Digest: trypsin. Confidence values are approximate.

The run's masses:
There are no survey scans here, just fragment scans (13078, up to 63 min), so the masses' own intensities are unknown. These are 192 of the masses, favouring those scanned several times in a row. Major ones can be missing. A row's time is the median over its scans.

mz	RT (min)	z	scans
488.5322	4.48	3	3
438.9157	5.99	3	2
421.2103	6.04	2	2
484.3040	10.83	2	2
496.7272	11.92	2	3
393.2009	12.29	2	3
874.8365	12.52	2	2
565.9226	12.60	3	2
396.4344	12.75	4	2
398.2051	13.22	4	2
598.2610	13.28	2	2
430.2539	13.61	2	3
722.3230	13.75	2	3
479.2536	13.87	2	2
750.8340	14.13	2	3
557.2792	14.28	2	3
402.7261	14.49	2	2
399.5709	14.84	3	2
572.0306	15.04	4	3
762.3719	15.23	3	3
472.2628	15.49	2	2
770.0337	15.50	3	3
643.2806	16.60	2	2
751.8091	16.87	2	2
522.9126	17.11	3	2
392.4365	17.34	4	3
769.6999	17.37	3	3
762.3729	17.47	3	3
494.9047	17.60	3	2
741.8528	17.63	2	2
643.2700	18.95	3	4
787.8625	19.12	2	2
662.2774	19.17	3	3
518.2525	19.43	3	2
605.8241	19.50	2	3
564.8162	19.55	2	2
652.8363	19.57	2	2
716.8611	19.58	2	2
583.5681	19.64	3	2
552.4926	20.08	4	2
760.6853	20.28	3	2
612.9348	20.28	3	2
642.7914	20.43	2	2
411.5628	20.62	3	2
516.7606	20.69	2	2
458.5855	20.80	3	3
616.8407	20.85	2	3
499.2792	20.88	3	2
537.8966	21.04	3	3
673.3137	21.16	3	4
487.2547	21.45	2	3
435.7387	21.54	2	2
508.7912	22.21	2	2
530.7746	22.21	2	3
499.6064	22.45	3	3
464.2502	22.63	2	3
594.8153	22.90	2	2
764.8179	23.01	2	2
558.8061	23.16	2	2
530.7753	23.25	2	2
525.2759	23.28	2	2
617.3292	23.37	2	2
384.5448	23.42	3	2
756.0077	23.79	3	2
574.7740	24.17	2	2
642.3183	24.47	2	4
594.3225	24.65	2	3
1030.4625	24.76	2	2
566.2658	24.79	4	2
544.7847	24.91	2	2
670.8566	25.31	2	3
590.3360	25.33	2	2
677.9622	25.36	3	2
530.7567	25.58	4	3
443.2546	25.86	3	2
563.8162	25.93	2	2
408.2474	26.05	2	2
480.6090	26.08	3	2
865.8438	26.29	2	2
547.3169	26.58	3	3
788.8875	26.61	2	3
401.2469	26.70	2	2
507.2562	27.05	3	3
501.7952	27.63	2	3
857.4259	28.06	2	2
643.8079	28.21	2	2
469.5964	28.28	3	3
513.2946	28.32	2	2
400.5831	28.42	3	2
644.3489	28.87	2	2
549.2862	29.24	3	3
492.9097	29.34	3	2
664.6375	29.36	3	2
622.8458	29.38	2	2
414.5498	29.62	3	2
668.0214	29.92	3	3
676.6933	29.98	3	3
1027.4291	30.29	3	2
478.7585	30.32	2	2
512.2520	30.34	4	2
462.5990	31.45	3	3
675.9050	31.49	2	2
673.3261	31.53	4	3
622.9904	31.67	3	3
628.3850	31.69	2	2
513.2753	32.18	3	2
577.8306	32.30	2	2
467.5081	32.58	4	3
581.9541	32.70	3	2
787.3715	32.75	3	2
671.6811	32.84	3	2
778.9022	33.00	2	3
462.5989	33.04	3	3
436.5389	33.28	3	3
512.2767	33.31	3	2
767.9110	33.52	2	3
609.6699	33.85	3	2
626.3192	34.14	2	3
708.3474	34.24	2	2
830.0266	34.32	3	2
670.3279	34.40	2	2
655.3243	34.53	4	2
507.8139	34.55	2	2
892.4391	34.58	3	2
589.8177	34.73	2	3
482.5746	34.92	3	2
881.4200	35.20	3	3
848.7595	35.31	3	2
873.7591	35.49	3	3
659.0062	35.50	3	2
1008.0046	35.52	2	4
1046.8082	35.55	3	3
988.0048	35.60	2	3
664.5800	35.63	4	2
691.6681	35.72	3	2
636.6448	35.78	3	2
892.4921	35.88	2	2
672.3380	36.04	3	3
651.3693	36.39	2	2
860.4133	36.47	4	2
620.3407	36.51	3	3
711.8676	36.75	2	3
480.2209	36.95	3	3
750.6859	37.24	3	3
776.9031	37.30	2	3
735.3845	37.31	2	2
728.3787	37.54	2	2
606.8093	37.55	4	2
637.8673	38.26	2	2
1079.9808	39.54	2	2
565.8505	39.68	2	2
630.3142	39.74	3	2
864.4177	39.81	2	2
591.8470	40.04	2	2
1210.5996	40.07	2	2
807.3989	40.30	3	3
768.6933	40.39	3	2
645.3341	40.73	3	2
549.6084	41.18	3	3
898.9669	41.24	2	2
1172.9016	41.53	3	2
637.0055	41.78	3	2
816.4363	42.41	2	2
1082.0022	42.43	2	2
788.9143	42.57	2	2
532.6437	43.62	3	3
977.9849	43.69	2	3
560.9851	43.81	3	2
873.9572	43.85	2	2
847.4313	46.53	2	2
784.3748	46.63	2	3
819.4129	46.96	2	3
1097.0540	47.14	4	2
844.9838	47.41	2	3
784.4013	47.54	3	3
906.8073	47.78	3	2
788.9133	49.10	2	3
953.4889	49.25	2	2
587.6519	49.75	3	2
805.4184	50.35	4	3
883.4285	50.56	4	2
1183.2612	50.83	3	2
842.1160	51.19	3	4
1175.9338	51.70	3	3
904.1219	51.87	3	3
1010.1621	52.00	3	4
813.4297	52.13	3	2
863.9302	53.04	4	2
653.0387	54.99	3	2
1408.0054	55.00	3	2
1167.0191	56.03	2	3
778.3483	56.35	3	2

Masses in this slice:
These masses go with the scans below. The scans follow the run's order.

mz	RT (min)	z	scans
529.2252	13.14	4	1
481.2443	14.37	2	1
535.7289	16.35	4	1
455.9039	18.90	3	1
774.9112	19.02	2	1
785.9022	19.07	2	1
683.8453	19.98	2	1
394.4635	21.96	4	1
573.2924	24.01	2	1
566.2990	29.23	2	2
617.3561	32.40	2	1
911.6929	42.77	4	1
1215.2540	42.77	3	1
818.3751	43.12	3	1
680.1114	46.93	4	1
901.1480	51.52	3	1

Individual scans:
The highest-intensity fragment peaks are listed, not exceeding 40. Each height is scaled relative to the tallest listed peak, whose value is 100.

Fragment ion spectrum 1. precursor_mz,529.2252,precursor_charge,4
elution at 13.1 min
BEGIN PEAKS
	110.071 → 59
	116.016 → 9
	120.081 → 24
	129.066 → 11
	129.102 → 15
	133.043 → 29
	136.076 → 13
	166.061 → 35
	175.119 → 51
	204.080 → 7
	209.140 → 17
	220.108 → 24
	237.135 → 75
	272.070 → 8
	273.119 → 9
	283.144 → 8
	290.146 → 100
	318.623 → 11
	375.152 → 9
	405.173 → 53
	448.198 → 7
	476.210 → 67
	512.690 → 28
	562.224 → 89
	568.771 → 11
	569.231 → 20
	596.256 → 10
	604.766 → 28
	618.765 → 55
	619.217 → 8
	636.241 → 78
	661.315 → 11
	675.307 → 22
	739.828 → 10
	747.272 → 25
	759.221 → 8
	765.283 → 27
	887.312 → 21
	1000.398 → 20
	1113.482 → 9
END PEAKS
First choice: VHKEC(+57.02)C(+57.02)HGDLLEC(+57.02)ADDR (confidence 99%)
Identified fragments:
BEGIN PEAKS
	110.071 → 59 imm(H)
	116.016 → 9 none
	120.081 → 24 none
	129.066 → 11 none
	129.102 → 15 none
	133.043 → 29 imm(C(cam))
	136.076 → 13 none
	166.061 → 35 none
	175.119 → 51 y1
	204.080 → 7 none
	209.140 → 17 a2
	220.108 → 24 none
	237.135 → 75 b2
	272.070 → 8 none
	273.119 → 9 y2-NH3
	283.144 → 8 none
	290.146 → 100 y2
	318.623 → 11 y5++
	375.152 → 9 b9+++
	405.173 → 53 y3
	448.198 → 7 none
	476.210 → 67 y4
	512.690 → 28 none
	562.224 → 89 b9++
	568.771 → 11 none
	569.231 → 20 none
	596.256 → 10 none
	604.766 → 28 none
	618.765 → 55 b10++
	619.217 → 8 y5-NH3
	636.241 → 78 y5
	661.315 → 11 none
	675.307 → 22 b11++
	739.828 → 10 b12++
	747.272 → 25 y6-H2O
	759.221 → 8 none
	765.283 → 27 y6
	887.312 → 21 none
	1000.398 → 20 none
	1113.482 → 9 none
END PEAKS

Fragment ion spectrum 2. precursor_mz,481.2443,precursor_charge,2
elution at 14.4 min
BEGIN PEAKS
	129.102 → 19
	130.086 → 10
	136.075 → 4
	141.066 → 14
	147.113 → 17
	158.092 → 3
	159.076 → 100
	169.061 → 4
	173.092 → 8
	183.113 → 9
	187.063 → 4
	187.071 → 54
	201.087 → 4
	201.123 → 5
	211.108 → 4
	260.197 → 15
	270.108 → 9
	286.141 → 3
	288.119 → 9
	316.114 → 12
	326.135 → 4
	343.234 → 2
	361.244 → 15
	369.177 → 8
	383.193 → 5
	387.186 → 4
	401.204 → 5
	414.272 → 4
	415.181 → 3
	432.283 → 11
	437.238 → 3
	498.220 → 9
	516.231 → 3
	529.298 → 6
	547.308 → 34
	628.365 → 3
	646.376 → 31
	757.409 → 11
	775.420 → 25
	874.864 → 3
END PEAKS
First choice: DAEVDATLK (confidence 99%)
Identified fragments:
BEGIN PEAKS
	129.102 → 19 y1-H2O
	130.086 → 10 y1-NH3
	136.075 → 4 none
	141.066 → 14 none
	147.113 → 17 y1
	158.092 → 3 none
	159.076 → 100 a2
	169.061 → 4 b2-H2O
	173.092 → 8 int AT
	183.113 → 9 none
	187.063 → 4 none
	187.071 → 54 b2
	201.087 → 4 int AE
	201.123 → 5 none
	211.108 → 4 none
	260.197 → 15 y2
	270.108 → 9 none
	286.141 → 3 int VDA
	288.119 → 9 a3
	316.114 → 12 b3
	326.135 → 4 none
	343.234 → 2 y3-H2O
	361.244 → 15 y3
	369.177 → 8 none
	383.193 → 5 none
	387.186 → 4 a4
	401.204 → 5 int DATL
	414.272 → 4 y4-H2O
	415.181 → 3 b4
	432.283 → 11 y4
	437.238 → 3 none
	498.220 → 9 none
	516.231 → 3 none
	529.298 → 6 y5-H2O
	547.308 → 34 y5
	628.365 → 3 y6-H2O
	646.376 → 31 y6
	757.409 → 11 y7-H2O
	775.420 → 25 y7
	874.864 → 3 none
END PEAKS

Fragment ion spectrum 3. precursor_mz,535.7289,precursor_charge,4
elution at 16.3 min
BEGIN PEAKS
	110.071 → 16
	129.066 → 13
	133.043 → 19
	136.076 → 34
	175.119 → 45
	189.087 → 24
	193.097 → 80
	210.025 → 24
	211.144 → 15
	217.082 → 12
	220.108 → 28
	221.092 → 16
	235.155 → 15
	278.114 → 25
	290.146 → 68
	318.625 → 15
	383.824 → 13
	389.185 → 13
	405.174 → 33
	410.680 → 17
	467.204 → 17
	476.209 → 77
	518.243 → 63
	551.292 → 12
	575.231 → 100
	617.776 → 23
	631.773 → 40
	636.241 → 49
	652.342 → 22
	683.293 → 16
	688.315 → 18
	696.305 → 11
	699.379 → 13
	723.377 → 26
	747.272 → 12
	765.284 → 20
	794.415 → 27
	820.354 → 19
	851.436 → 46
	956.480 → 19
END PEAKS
Compared with scan 1, this peptide measures about 26.01 Da heavier. Recurring here: that scan's y1, y2, y3, y4, y5, y5++ and y6. Moved by the same mass, divided by the ion's charge: that scan's b9++ to 575.231, b9+++ to 383.824, b10++ to 631.773, b11++ to 688.315.
First choice: (+26.02)-VHKEC(+57.02)C(+57.02)HGDLLEC(+57.02)ADDR (confidence 80%)
Identified fragments:
BEGIN PEAKS
	110.071 → 16 imm(H)
	129.066 → 13 none
	133.043 → 19 imm(C(cam))
	136.076 → 34 none
	175.119 → 45 y1
	189.087 → 24 none
	193.097 → 80 none
	210.025 → 24 none
	211.144 → 15 none
	217.082 → 12 none
	220.108 → 28 none
	221.092 → 16 none
	235.155 → 15 a2
	278.114 → 25 none
	290.146 → 68 y2
	318.625 → 15 y5++
	383.824 → 13 b9+++
	389.185 → 13 none
	405.174 → 33 y3
	410.680 → 17 none
	467.204 → 17 none
	476.209 → 77 y4
	518.243 → 63 none
	551.292 → 12 none
	575.231 → 100 b9++
	617.776 → 23 none
	631.773 → 40 b10++
	636.241 → 49 y5
	652.342 → 22 none
	683.293 → 16 none
	688.315 → 18 b11++
	696.305 → 11 none
	699.379 → 13 none
	723.377 → 26 none
	747.272 → 12 y6-H2O
	765.284 → 20 y6
	794.415 → 27 none
	820.354 → 19 none
	851.436 → 46 none
	956.480 → 19 none
END PEAKS

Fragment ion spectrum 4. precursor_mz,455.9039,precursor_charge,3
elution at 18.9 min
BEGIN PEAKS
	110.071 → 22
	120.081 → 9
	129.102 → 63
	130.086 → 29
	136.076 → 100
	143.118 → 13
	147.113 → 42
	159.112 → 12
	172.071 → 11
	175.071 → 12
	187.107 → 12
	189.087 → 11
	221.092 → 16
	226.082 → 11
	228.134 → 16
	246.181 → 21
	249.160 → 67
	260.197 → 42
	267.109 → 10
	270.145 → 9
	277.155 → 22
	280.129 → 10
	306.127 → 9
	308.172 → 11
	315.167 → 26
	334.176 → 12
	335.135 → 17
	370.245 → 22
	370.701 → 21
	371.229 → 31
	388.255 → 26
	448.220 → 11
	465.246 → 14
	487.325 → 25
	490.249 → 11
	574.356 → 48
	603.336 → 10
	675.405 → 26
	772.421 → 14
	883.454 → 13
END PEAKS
First choice: IYGNQDTSVQLK (confidence 99%)
Identified fragments:
BEGIN PEAKS
	110.071 → 22 none
	120.081 → 9 none
	129.102 → 63 y1-H2O
	130.086 → 29 y1-NH3
	136.076 → 100 imm(Y)
	143.118 → 13 none
	147.113 → 42 y1
	159.112 → 12 int SV-CO
	172.071 → 11 int GN
	175.071 → 12 none
	187.107 → 12 int SV
	189.087 → 11 int TS
	221.092 → 16 int YG
	226.082 → 11 none
	228.134 → 16 int VQ
	246.181 → 21 none
	249.160 → 67 a2
	260.197 → 42 y2
	267.109 → 10 none
	270.145 → 9 none
	277.155 → 22 b2
	280.129 → 10 none
	306.127 → 9 none
	308.172 → 11 none
	315.167 → 26 int SVQ
	334.176 → 12 b3
	335.135 → 17 int YGN
	370.245 → 22 y3-H2O
	370.701 → 21 none
	371.229 → 31 y3-NH3
	388.255 → 26 y3
	448.220 → 11 b4
	465.246 → 14 none
	487.325 → 25 y4
	490.249 → 11 none
	574.356 → 48 y5
	603.336 → 10 none
	675.405 → 26 y6
	772.421 → 14 y7-H2O
	883.454 → 13 none
END PEAKS

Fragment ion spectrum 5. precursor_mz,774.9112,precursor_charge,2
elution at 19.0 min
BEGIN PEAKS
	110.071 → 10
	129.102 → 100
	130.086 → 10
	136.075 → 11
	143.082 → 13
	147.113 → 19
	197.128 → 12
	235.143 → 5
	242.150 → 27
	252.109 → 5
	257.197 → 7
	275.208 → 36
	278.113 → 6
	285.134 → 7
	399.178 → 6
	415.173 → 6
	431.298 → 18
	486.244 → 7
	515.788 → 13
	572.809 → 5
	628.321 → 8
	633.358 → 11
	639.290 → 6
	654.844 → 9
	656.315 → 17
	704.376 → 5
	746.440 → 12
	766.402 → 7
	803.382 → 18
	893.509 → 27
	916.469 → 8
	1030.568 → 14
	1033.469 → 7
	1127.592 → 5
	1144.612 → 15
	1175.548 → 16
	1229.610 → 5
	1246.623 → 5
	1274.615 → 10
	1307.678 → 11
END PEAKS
First choice: AAVYNHFISDGVKK (confidence 99%)
Identified fragments:
BEGIN PEAKS
	110.071 → 10 imm(H)
	129.102 → 100 y1-H2O
	130.086 → 10 y1-NH3
	136.075 → 11 imm(Y)
	143.082 → 13 b2
	147.113 → 19 y1
	197.128 → 12 none
	235.143 → 5 none
	242.150 → 27 b3
	252.109 → 5 int NH
	257.197 → 7 y2-H2O
	275.208 → 36 y2
	278.113 → 6 int YN
	285.134 → 7 int HF
	399.178 → 6 int NHF
	415.173 → 6 int YNH
	431.298 → 18 y4
	486.244 → 7 none
	515.788 → 13 y9++
	572.809 → 5 y10++
	628.321 → 8 a6
	633.358 → 11 y6
	639.290 → 6 b6-NH3
	654.844 → 9 none
	656.315 → 17 b6
	704.376 → 5 none
	746.440 → 12 y7
	766.402 → 7 precursor-NH3++
	803.382 → 18 b7
	893.509 → 27 y8
	916.469 → 8 b8
	1030.568 → 14 y9
	1033.469 → 7 none
	1127.592 → 5 y10-NH3
	1144.612 → 15 y10
	1175.548 → 16 b11
	1229.610 → 5 none
	1246.623 → 5 a12
	1274.615 → 10 b12
	1307.678 → 11 y11
END PEAKS

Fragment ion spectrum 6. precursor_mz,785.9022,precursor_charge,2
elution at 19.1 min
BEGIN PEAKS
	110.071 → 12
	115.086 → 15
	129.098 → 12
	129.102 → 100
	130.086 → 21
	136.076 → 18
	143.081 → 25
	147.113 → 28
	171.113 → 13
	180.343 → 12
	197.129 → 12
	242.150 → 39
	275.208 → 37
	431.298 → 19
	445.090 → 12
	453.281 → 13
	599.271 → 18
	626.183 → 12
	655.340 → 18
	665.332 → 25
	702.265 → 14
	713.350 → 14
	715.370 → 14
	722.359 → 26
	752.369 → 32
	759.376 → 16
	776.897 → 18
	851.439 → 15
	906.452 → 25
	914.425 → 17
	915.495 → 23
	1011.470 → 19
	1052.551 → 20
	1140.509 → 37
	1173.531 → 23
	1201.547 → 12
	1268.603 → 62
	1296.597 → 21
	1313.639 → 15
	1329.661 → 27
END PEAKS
Relative to scan 5, the neutral mass is about 21.98 Da heavier. Shared peaks include scan 5's b2, b3, y1, y2 and y4. Moved by the same mass: scan 5's b12 to 1296.597, y6 to 655.340, y8 to 915.495, y9 to 1052.551, y11 to 1329.661.
First choice: AAVYNHFISDGVKK plus a sodium ion in place of a proton (+21.982 Da), site not determined (confidence 90%)
Identified fragments:
BEGIN PEAKS
	110.071 → 12 imm(H)
	115.086 → 15 a2
	129.098 → 12 none
	129.102 → 100 y1-H2O
	130.086 → 21 y1-NH3
	136.076 → 18 imm(Y)
	143.081 → 25 b2
	147.113 → 28 y1
	171.113 → 13 int AV
	180.343 → 12 none
	197.129 → 12 none
	242.150 → 39 b3
	275.208 → 37 y2
	431.298 → 19 y4
	445.090 → 12 none
	453.281 → 13 none
	599.271 → 18 b11++
	626.183 → 12 none
	655.340 → 18 y6
	665.332 → 25 y11++
	702.265 → 14 none
	713.350 → 14 none
	715.370 → 14 none
	722.359 → 26 none
	752.369 → 32 none
	759.376 → 16 none
	776.897 → 18 precursor-H2O++
	851.439 → 15 none
	906.452 → 25 none
	914.425 → 17 none
	915.495 → 23 y8
	1011.470 → 19 none
	1052.551 → 20 y9
	1140.509 → 37 b10
	1173.531 → 23 none
	1201.547 → 12 none
	1268.603 → 62 a12
	1296.597 → 21 b12
	1313.639 → 15 none
	1329.661 → 27 y11
END PEAKS

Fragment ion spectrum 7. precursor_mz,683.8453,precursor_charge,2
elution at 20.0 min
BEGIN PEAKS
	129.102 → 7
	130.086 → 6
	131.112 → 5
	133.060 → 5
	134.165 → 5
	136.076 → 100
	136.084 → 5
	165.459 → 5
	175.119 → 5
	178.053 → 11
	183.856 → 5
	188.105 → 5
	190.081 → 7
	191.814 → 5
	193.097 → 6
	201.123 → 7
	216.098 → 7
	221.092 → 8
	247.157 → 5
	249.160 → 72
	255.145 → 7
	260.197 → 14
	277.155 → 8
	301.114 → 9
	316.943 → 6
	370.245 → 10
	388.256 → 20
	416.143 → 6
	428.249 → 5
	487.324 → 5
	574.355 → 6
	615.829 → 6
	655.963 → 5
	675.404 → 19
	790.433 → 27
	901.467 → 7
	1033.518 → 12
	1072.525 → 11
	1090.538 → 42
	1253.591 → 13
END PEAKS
Compared with scan 4, the neutral mass is about 0.99 Da heavier. Shared peaks include scan 4's b2, y2, y3, y4, y5 and y6.
First choice: IYGN(+0.98)QDTSVQLK (confidence 95%) / IYGNQ(+0.98)DTSVQLK (confidence 5%)
Identified fragments for the first candidate:
BEGIN PEAKS
	129.102 → 7 y1-H2O
	130.086 → 6 y1-NH3
	131.112 → 5 none
	133.060 → 5 none
	134.165 → 5 none
	136.076 → 100 imm(Y)
	136.084 → 5 none
	165.459 → 5 none
	175.119 → 5 none
	178.053 → 11 none
	183.856 → 5 none
	188.105 → 5 none
	190.081 → 7 none
	191.814 → 5 none
	193.097 → 6 int YG-CO
	201.123 → 7 none
	216.098 → 7 none
	221.092 → 8 int YG
	247.157 → 5 none
	249.160 → 72 a2
	255.145 → 7 none
	260.197 → 14 y2
	277.155 → 8 b2
	301.114 → 9 int GN(+0.98)Q
	316.943 → 6 none
	370.245 → 10 y3-H2O
	388.256 → 20 y3
	416.143 → 6 int GN(+0.98)QD
	428.249 → 5 int SVQL
	487.324 → 5 y4
	574.355 → 6 y5
	615.829 → 6 none
	655.963 → 5 none
	675.404 → 19 y6
	790.433 → 27 y7
	901.467 → 7 y8-NH3
	1033.518 → 12 y9
	1072.525 → 11 y10-H2O
	1090.538 → 42 y10
	1253.591 → 13 y11
END PEAKS

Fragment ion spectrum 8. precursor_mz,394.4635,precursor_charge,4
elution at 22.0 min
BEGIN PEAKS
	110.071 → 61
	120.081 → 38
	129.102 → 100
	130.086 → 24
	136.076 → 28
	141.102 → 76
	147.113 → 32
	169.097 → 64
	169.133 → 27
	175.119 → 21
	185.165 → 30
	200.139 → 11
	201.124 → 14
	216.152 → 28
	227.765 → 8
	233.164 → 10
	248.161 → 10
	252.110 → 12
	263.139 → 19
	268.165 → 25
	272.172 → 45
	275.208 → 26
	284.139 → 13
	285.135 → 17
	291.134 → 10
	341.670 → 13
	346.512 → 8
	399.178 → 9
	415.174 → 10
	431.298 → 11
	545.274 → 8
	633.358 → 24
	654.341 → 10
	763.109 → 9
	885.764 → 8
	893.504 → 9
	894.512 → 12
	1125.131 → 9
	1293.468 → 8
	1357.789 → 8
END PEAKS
Relative to scan 5, the neutral mass is about 26.02 Da heavier. Recurring here: scan 5's y1, y2, y4, y6 and y8. Moved by the same mass: scan 5's b2 to 169.097, b3 to 268.165.
First choice: (+26.02)-AAVYNHFISDGVKK (confidence 85%)
Identified fragments:
BEGIN PEAKS
	110.071 → 61 imm(H)
	120.081 → 38 imm(F)
	129.102 → 100 y1-H2O
	130.086 → 24 y1-NH3
	136.076 → 28 imm(Y)
	141.102 → 76 a2
	147.113 → 32 y1
	169.097 → 64 b2
	169.133 → 27 none
	175.119 → 21 none
	185.165 → 30 none
	200.139 → 11 none
	201.124 → 14 int IS
	216.152 → 28 y4++
	227.765 → 8 none
	233.164 → 10 none
	248.161 → 10 none
	252.110 → 12 int NH
	263.139 → 19 int VY
	268.165 → 25 b3
	272.172 → 45 none
	275.208 → 26 y2
	284.139 → 13 none
	285.135 → 17 int HF
	291.134 → 10 none
	341.670 → 13 b6++
	346.512 → 8 none
	399.178 → 9 int NHF
	415.174 → 10 int YNH
	431.298 → 11 y4
	545.274 → 8 b5
	633.358 → 24 y6
	654.341 → 10 y11++
	763.109 → 9 none
	885.764 → 8 none
	893.504 → 9 y8
	894.512 → 12 none
	1125.131 → 9 none
	1293.468 → 8 none
	1357.789 → 8 none
END PEAKS

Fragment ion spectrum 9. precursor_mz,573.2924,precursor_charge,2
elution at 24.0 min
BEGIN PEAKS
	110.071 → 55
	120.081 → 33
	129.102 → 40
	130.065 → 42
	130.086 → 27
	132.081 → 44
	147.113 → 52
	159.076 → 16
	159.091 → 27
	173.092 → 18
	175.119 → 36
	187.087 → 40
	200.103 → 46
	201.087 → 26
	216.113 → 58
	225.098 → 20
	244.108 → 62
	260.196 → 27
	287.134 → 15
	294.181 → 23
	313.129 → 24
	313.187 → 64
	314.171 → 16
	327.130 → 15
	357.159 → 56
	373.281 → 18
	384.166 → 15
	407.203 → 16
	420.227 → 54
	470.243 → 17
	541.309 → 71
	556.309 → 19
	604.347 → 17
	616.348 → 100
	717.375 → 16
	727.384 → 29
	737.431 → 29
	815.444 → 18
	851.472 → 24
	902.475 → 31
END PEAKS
First choice: GWSAQPVC(+57.02)IK (confidence 99%)
Identified fragments:
BEGIN PEAKS
	110.071 → 55 none
	120.081 → 33 none
	129.102 → 40 y1-H2O
	130.065 → 42 none
	130.086 → 27 y1-NH3
	132.081 → 44 none
	147.113 → 52 y1
	159.076 → 16 none
	159.091 → 27 imm(W)
	173.092 → 18 none
	175.119 → 36 none
	187.087 → 40 none
	200.103 → 46 none
	201.087 → 26 none
	216.113 → 58 a2
	225.098 → 20 none
	244.108 → 62 b2
	260.196 → 27 y2
	287.134 → 15 int SAQ
	294.181 → 23 none
	313.129 → 24 b3-H2O
	313.187 → 64 none
	314.171 → 16 none
	327.130 → 15 none
	357.159 → 56 int PVC(+57.02)
	373.281 → 18 none
	384.166 → 15 b4-H2O
	407.203 → 16 none
	420.227 → 54 y3
	470.243 → 17 int PVC(+57.02)I
	541.309 → 71 none
	556.309 → 19 none
	604.347 → 17 none
	616.348 → 100 y5
	717.375 → 16 none
	727.384 → 29 y6-NH3
	737.431 → 29 none
	815.444 → 18 y7
	851.472 → 24 none
	902.475 → 31 y8
END PEAKS

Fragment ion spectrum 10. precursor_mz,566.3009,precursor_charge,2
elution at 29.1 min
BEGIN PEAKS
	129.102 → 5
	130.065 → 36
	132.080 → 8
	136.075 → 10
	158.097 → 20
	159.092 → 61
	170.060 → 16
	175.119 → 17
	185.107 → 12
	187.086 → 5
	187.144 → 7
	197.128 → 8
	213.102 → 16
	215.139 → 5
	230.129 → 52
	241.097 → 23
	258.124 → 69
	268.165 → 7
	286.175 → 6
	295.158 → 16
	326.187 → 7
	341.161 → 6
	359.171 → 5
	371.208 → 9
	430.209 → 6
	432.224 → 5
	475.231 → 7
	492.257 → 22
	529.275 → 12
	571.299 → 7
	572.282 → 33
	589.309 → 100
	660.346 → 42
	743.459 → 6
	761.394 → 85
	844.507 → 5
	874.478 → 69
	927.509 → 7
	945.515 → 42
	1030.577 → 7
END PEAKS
First choice: WALTAPPGYR (confidence 99%)
Identified fragments:
BEGIN PEAKS
	129.102 → 5 none
	130.065 → 36 none
	132.080 → 8 none
	136.075 → 10 imm(Y)
	158.097 → 20 none
	159.092 → 61 imm(W)
	170.060 → 16 none
	175.119 → 17 y1
	185.107 → 12 none
	187.086 → 5 none
	187.144 → 7 int LT-CO
	197.128 → 8 int LT-H2O
	213.102 → 16 none
	215.139 → 5 int LT
	230.129 → 52 a2
	241.097 → 23 none
	258.124 → 69 b2
	268.165 → 7 int ALT-H2O
	286.175 → 6 int ALT
	295.158 → 16 y5++
	326.187 → 7 none
	341.161 → 6 none
	359.171 → 5 none
	371.208 → 9 b3
	430.209 → 6 none
	432.224 → 5 none
	475.231 → 7 y4-NH3
	492.257 → 22 y4
	529.275 → 12 none
	571.299 → 7 none
	572.282 → 33 y5-NH3
	589.309 → 100 y5
	660.346 → 42 y6
	743.459 → 6 none
	761.394 → 85 y7
	844.507 → 5 none
	874.478 → 69 y8
	927.509 → 7 y9-H2O
	945.515 → 42 y9
	1030.577 → 7 none
END PEAKS

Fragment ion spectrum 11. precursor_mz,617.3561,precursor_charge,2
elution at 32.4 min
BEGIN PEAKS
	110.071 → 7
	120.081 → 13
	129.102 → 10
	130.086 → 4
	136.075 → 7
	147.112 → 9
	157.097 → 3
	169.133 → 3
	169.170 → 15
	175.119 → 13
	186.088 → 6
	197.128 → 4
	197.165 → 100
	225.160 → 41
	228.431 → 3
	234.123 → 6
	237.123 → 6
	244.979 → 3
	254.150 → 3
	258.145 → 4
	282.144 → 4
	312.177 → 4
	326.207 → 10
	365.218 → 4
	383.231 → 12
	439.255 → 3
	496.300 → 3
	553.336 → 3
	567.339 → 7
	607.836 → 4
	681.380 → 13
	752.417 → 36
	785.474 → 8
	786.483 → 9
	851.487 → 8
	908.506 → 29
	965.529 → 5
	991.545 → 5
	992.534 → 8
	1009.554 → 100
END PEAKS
First choice: (+26.02)-VVTGVANALAHR (confidence 75%)
Identified fragments:
BEGIN PEAKS
	110.071 → 7 imm(H)
	120.081 → 13 none
	129.102 → 10 int GV-CO
	130.086 → 4 none
	136.075 → 7 none
	147.112 → 9 none
	157.097 → 3 int GV
	169.133 → 3 none
	169.170 → 15 none
	175.119 → 13 y1
	186.088 → 6 int AN
	197.128 → 4 none
	197.165 → 100 a2
	225.160 → 41 b2
	228.431 → 3 none
	234.123 → 6 none
	237.123 → 6 none
	244.979 → 3 none
	254.150 → 3 none
	258.145 → 4 int VTG
	282.144 → 4 none
	312.177 → 4 y2
	326.207 → 10 b3
	365.218 → 4 b4-H2O
	383.231 → 12 b4
	439.255 → 3 none
	496.300 → 3 y4
	553.336 → 3 b6
	567.339 → 7 y5
	607.836 → 4 none
	681.380 → 13 y6
	752.417 → 36 y7
	785.474 → 8 none
	786.483 → 9 none
	851.487 → 8 none
	908.506 → 29 y9
	965.529 → 5 none
	991.545 → 5 y10-H2O
	992.534 → 8 y10-NH3
	1009.554 → 100 y10
END PEAKS

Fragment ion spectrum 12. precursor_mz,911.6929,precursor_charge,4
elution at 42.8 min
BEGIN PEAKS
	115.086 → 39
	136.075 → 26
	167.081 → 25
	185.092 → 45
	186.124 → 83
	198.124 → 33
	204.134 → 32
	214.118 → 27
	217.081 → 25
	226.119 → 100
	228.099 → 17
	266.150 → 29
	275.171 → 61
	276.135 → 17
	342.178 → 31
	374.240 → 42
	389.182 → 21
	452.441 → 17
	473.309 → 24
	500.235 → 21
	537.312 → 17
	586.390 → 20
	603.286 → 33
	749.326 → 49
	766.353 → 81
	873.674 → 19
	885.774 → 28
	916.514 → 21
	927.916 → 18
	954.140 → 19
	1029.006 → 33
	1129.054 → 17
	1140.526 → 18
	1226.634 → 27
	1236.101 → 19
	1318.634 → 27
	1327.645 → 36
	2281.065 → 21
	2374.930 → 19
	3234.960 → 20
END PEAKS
First choice: NVQFNYPQPSVTDVTQNSFHNYFGGSEIVVAGK (confidence 90%)
Identified fragments:
BEGIN PEAKS
	115.086 → 39 none
	136.075 → 26 imm(Y)
	167.081 → 25 int PS-H2O
	185.092 → 45 int PS
	186.124 → 83 a2
	198.124 → 33 int PQ-CO
	204.134 → 32 y2
	214.118 → 27 b2
	217.081 → 25 int TD
	226.119 → 100 int PQ
	228.099 → 17 none
	266.150 → 29 none
	275.171 → 61 y3
	276.135 → 17 int QF
	342.178 → 31 b3
	374.240 → 42 y4
	389.182 → 21 int YPQ
	452.441 → 17 none
	473.309 → 24 y5
	500.235 → 21 int PSVTD
	537.312 → 17 none
	586.390 → 20 y6
	603.286 → 33 b5
	749.326 → 49 b6-NH3
	766.353 → 81 b6
	873.674 → 19 none
	885.774 → 28 none
	916.514 → 21 y10
	927.916 → 18 none
	954.140 → 19 none
	1029.006 → 33 none
	1129.054 → 17 none
	1140.526 → 18 none
	1226.634 → 27 y12
	1236.101 → 19 none
	1318.634 → 27 y25-NH3++
	1327.645 → 36 none
	2281.065 → 21 none
	2374.930 → 19 none
	3234.960 → 20 none
END PEAKS

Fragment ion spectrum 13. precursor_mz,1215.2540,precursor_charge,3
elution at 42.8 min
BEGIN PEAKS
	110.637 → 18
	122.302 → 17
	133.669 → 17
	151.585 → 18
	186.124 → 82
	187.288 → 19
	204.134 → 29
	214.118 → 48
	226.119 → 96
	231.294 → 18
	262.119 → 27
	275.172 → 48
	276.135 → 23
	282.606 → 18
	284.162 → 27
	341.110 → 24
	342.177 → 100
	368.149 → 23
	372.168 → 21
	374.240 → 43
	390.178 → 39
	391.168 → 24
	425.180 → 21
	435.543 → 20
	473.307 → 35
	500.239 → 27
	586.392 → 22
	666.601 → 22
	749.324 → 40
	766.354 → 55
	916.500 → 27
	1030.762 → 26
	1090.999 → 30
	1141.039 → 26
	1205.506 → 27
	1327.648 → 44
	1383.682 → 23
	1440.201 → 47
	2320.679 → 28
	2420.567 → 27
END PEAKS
Same neutral mass as scan 12, in a different charge state and at about the same time. Shared peaks include that scan's b2, b3, b6, y2, y3, y4, y5 and y6.
First choice: NVQFNYPQPSVTDVTQNSFHNYFGGSEIVVAGK (confidence 90%)
Identified fragments:
BEGIN PEAKS
	110.637 → 18 none
	122.302 → 17 none
	133.669 → 17 none
	151.585 → 18 none
	186.124 → 82 a2
	187.288 → 19 none
	204.134 → 29 y2
	214.118 → 48 b2
	226.119 → 96 none
	231.294 → 18 none
	262.119 → 27 int FGG
	275.172 → 48 y3
	276.135 → 23 none
	282.606 → 18 none
	284.162 → 27 int PSV
	341.110 → 24 none
	342.177 → 100 b3
	368.149 → 23 none
	372.168 → 21 int SFH
	374.240 → 43 y4
	390.178 → 39 int QFN
	391.168 → 24 none
	425.180 → 21 int FNY
	435.543 → 20 none
	473.307 → 35 y5
	500.239 → 27 none
	586.392 → 22 y6
	666.601 → 22 none
	749.324 → 40 b6-NH3
	766.354 → 55 b6
	916.500 → 27 none
	1030.762 → 26 none
	1090.999 → 30 none
	1141.039 → 26 none
	1205.506 → 27 none
	1327.648 → 44 none
	1383.682 → 23 none
	1440.201 → 47 none
	2320.679 → 28 none
	2420.567 → 27 none
END PEAKS

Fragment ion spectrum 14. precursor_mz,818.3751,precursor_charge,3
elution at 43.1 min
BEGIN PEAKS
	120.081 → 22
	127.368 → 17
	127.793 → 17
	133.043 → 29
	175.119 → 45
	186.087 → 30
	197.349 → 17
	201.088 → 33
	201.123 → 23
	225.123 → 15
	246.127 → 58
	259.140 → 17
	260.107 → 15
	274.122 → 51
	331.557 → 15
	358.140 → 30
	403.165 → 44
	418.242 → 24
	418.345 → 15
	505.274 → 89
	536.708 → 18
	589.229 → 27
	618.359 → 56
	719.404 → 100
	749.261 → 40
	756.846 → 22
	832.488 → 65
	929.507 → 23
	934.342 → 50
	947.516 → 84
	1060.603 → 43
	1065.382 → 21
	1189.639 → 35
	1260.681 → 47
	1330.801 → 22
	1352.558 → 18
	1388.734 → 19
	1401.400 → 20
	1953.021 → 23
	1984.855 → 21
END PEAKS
First choice: C(+57.02)IEADC(+57.02)GQMQAELDLTISAATR (confidence 99%)
Identified fragments:
BEGIN PEAKS
	120.081 → 22 none
	127.368 → 17 none
	127.793 → 17 none
	133.043 → 29 a1
	175.119 → 45 y1
	186.087 → 30 int GQ
	197.349 → 17 none
	201.088 → 33 int EA
	201.123 → 23 int IS
	225.123 → 15 none
	246.127 → 58 a2
	259.140 → 17 y2-NH3
	260.107 → 15 int QM
	274.122 → 51 b2
	331.557 → 15 none
	358.140 → 30 none
	403.165 → 44 b3
	418.242 → 24 y4
	418.345 → 15 none
	505.274 → 89 y5
	536.708 → 18 none
	589.229 → 27 b5
	618.359 → 56 y6
	719.404 → 100 y7
	749.261 → 40 b6
	756.846 → 22 none
	832.488 → 65 y8
	929.507 → 23 y9-H2O
	934.342 → 50 b8
	947.516 → 84 y9
	1060.603 → 43 y10
	1065.382 → 21 b9
	1189.639 → 35 y11
	1260.681 → 47 y12
	1330.801 → 22 none
	1352.558 → 18 none
	1388.734 → 19 y13
	1401.400 → 20 none
	1953.021 → 23 none
	1984.855 → 21 none
END PEAKS

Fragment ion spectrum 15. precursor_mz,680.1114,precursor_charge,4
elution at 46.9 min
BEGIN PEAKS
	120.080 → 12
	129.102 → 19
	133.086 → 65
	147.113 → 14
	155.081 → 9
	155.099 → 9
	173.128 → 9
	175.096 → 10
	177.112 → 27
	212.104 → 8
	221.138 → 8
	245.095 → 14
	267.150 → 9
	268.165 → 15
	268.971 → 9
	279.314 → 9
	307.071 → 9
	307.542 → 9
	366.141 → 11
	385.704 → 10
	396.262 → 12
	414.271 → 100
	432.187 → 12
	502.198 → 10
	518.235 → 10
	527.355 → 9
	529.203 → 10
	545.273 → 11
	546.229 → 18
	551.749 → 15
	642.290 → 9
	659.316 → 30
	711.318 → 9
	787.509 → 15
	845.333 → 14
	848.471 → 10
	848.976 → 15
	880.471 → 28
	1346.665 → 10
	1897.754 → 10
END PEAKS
First choice: NPNGYLVSIPM(+15.99)QELDDKFIIPGLK (confidence 90%)
Identified fragments:
BEGIN PEAKS
	120.080 → 12 imm(F)
	129.102 → 19 y1-H2O
	133.086 → 65 none
	147.113 → 14 y1
	155.081 → 9 int PG
	155.099 → 9 none
	173.128 → 9 none
	175.096 → 10 none
	177.112 → 27 none
	212.104 → 8 b2
	221.138 → 8 none
	245.095 → 14 int PM(+15.99)
	267.150 → 9 none
	268.165 → 15 int IPG
	268.971 → 9 none
	279.314 → 9 none
	307.071 → 9 none
	307.542 → 9 none
	366.141 → 11 b4-NH3
	385.704 → 10 none
	396.262 → 12 y4-H2O
	414.271 → 100 y4
	432.187 → 12 int PNGY
	502.198 → 10 int PM(+15.99)QE
	518.235 → 10 a5
	527.355 → 9 y5
	529.203 → 10 b5-NH3
	545.273 → 11 int PNGYL
	546.229 → 18 b5
	551.749 → 15 none
	642.290 → 9 b6-NH3
	659.316 → 30 b6
	711.318 → 9 none
	787.509 → 15 y7
	845.333 → 14 none
	848.471 → 10 y15-CH4SO++
	848.976 → 15 y15-CH4SO++ M+1
	880.471 → 28 y15++
	1346.665 → 10 none
	1897.754 → 10 none
END PEAKS

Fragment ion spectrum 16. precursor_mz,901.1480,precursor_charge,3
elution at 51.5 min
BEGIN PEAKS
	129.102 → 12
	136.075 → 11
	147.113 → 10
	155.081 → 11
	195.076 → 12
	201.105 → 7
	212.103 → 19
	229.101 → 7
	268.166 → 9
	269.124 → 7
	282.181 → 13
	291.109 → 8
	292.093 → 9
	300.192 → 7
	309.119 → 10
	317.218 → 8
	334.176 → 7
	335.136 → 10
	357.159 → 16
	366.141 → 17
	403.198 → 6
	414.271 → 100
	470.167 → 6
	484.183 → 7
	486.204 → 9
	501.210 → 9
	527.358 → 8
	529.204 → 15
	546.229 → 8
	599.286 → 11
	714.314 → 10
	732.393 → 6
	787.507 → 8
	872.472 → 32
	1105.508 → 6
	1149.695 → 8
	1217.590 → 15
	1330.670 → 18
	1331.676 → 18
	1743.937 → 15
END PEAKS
Against scan 15, this peptide measures about 15.99 Da lighter. Shared peaks include scan 15's b2, b5, y1, y4, y5 and y7. Moved by the same mass, divided by the ion's charge: that scan's y15++ to 872.472.
First choice: NPNGYLVSIPMQELDDKFIIPGLK (confidence 90%)
Identified fragments:
BEGIN PEAKS
	129.102 → 12 y1-H2O
	136.075 → 11 imm(Y)
	147.113 → 10 y1
	155.081 → 11 int PG
	195.076 → 12 b2-NH3
	201.105 → 7 int PM-CO
	212.103 → 19 b2
	229.101 → 7 int PM
	268.166 → 9 int IPG
	269.124 → 7 int PNG
	282.181 → 13 none
	291.109 → 8 none
	292.093 → 9 none
	300.192 → 7 y3-NH3
	309.119 → 10 b3-NH3
	317.218 → 8 y3
	334.176 → 7 int GYL
	335.136 → 10 int NGY
	357.159 → 16 int PMQ
	366.141 → 17 b4-NH3
	403.198 → 6 none
	414.271 → 100 y4
	470.167 → 6 none
	484.183 → 7 none
	486.204 → 9 int PMQE
	501.210 → 9 none
	527.358 → 8 y5
	529.204 → 15 b5-NH3
	546.229 → 8 b5
	599.286 → 11 int PMQEL
	714.314 → 10 int PMQELD
	732.393 → 6 none
	787.507 → 8 y7
	872.472 → 32 y15++
	1105.508 → 6 none
	1149.695 → 8 none
	1217.590 → 15 none
	1330.670 → 18 none
	1331.676 → 18 none
	1743.937 → 15 y15
END PEAKS

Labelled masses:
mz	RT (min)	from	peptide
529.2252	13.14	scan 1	VHKEC(+57.02)C(+57.02)HGDLLEC(+57.02)ADDR
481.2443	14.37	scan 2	DAEVDATLK
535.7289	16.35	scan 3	(+26.02)-VHKEC(+57.02)C(+57.02)HGDLLEC(+57.02)ADDR (uncertain)
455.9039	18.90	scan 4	IYGNQDTSVQLK
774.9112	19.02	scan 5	AAVYNHFISDGVKK
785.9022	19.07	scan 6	AAVYNHFISDGVKK, carrying a sodium ion in place of a proton (+21.982 Da) at an undetermined site
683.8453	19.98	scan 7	IYGN(+0.98)QDTSVQLK (site uncertain)
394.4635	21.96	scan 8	(+26.02)-AAVYNHFISDGVKK
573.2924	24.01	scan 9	GWSAQPVC(+57.02)IK
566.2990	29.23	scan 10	WALTAPPGYR
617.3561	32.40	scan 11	(+26.02)-VVTGVANALAHR (uncertain)
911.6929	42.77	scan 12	NVQFNYPQPSVTDVTQNSFHNYFGGSEIVVAGK
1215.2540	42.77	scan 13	NVQFNYPQPSVTDVTQNSFHNYFGGSEIVVAGK
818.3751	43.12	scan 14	C(+57.02)IEADC(+57.02)GQMQAELDLTISAATR
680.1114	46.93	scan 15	NPNGYLVSIPM(+15.99)QELDDKFIIPGLK
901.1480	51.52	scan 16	NPNGYLVSIPMQELDDKFIIPGLK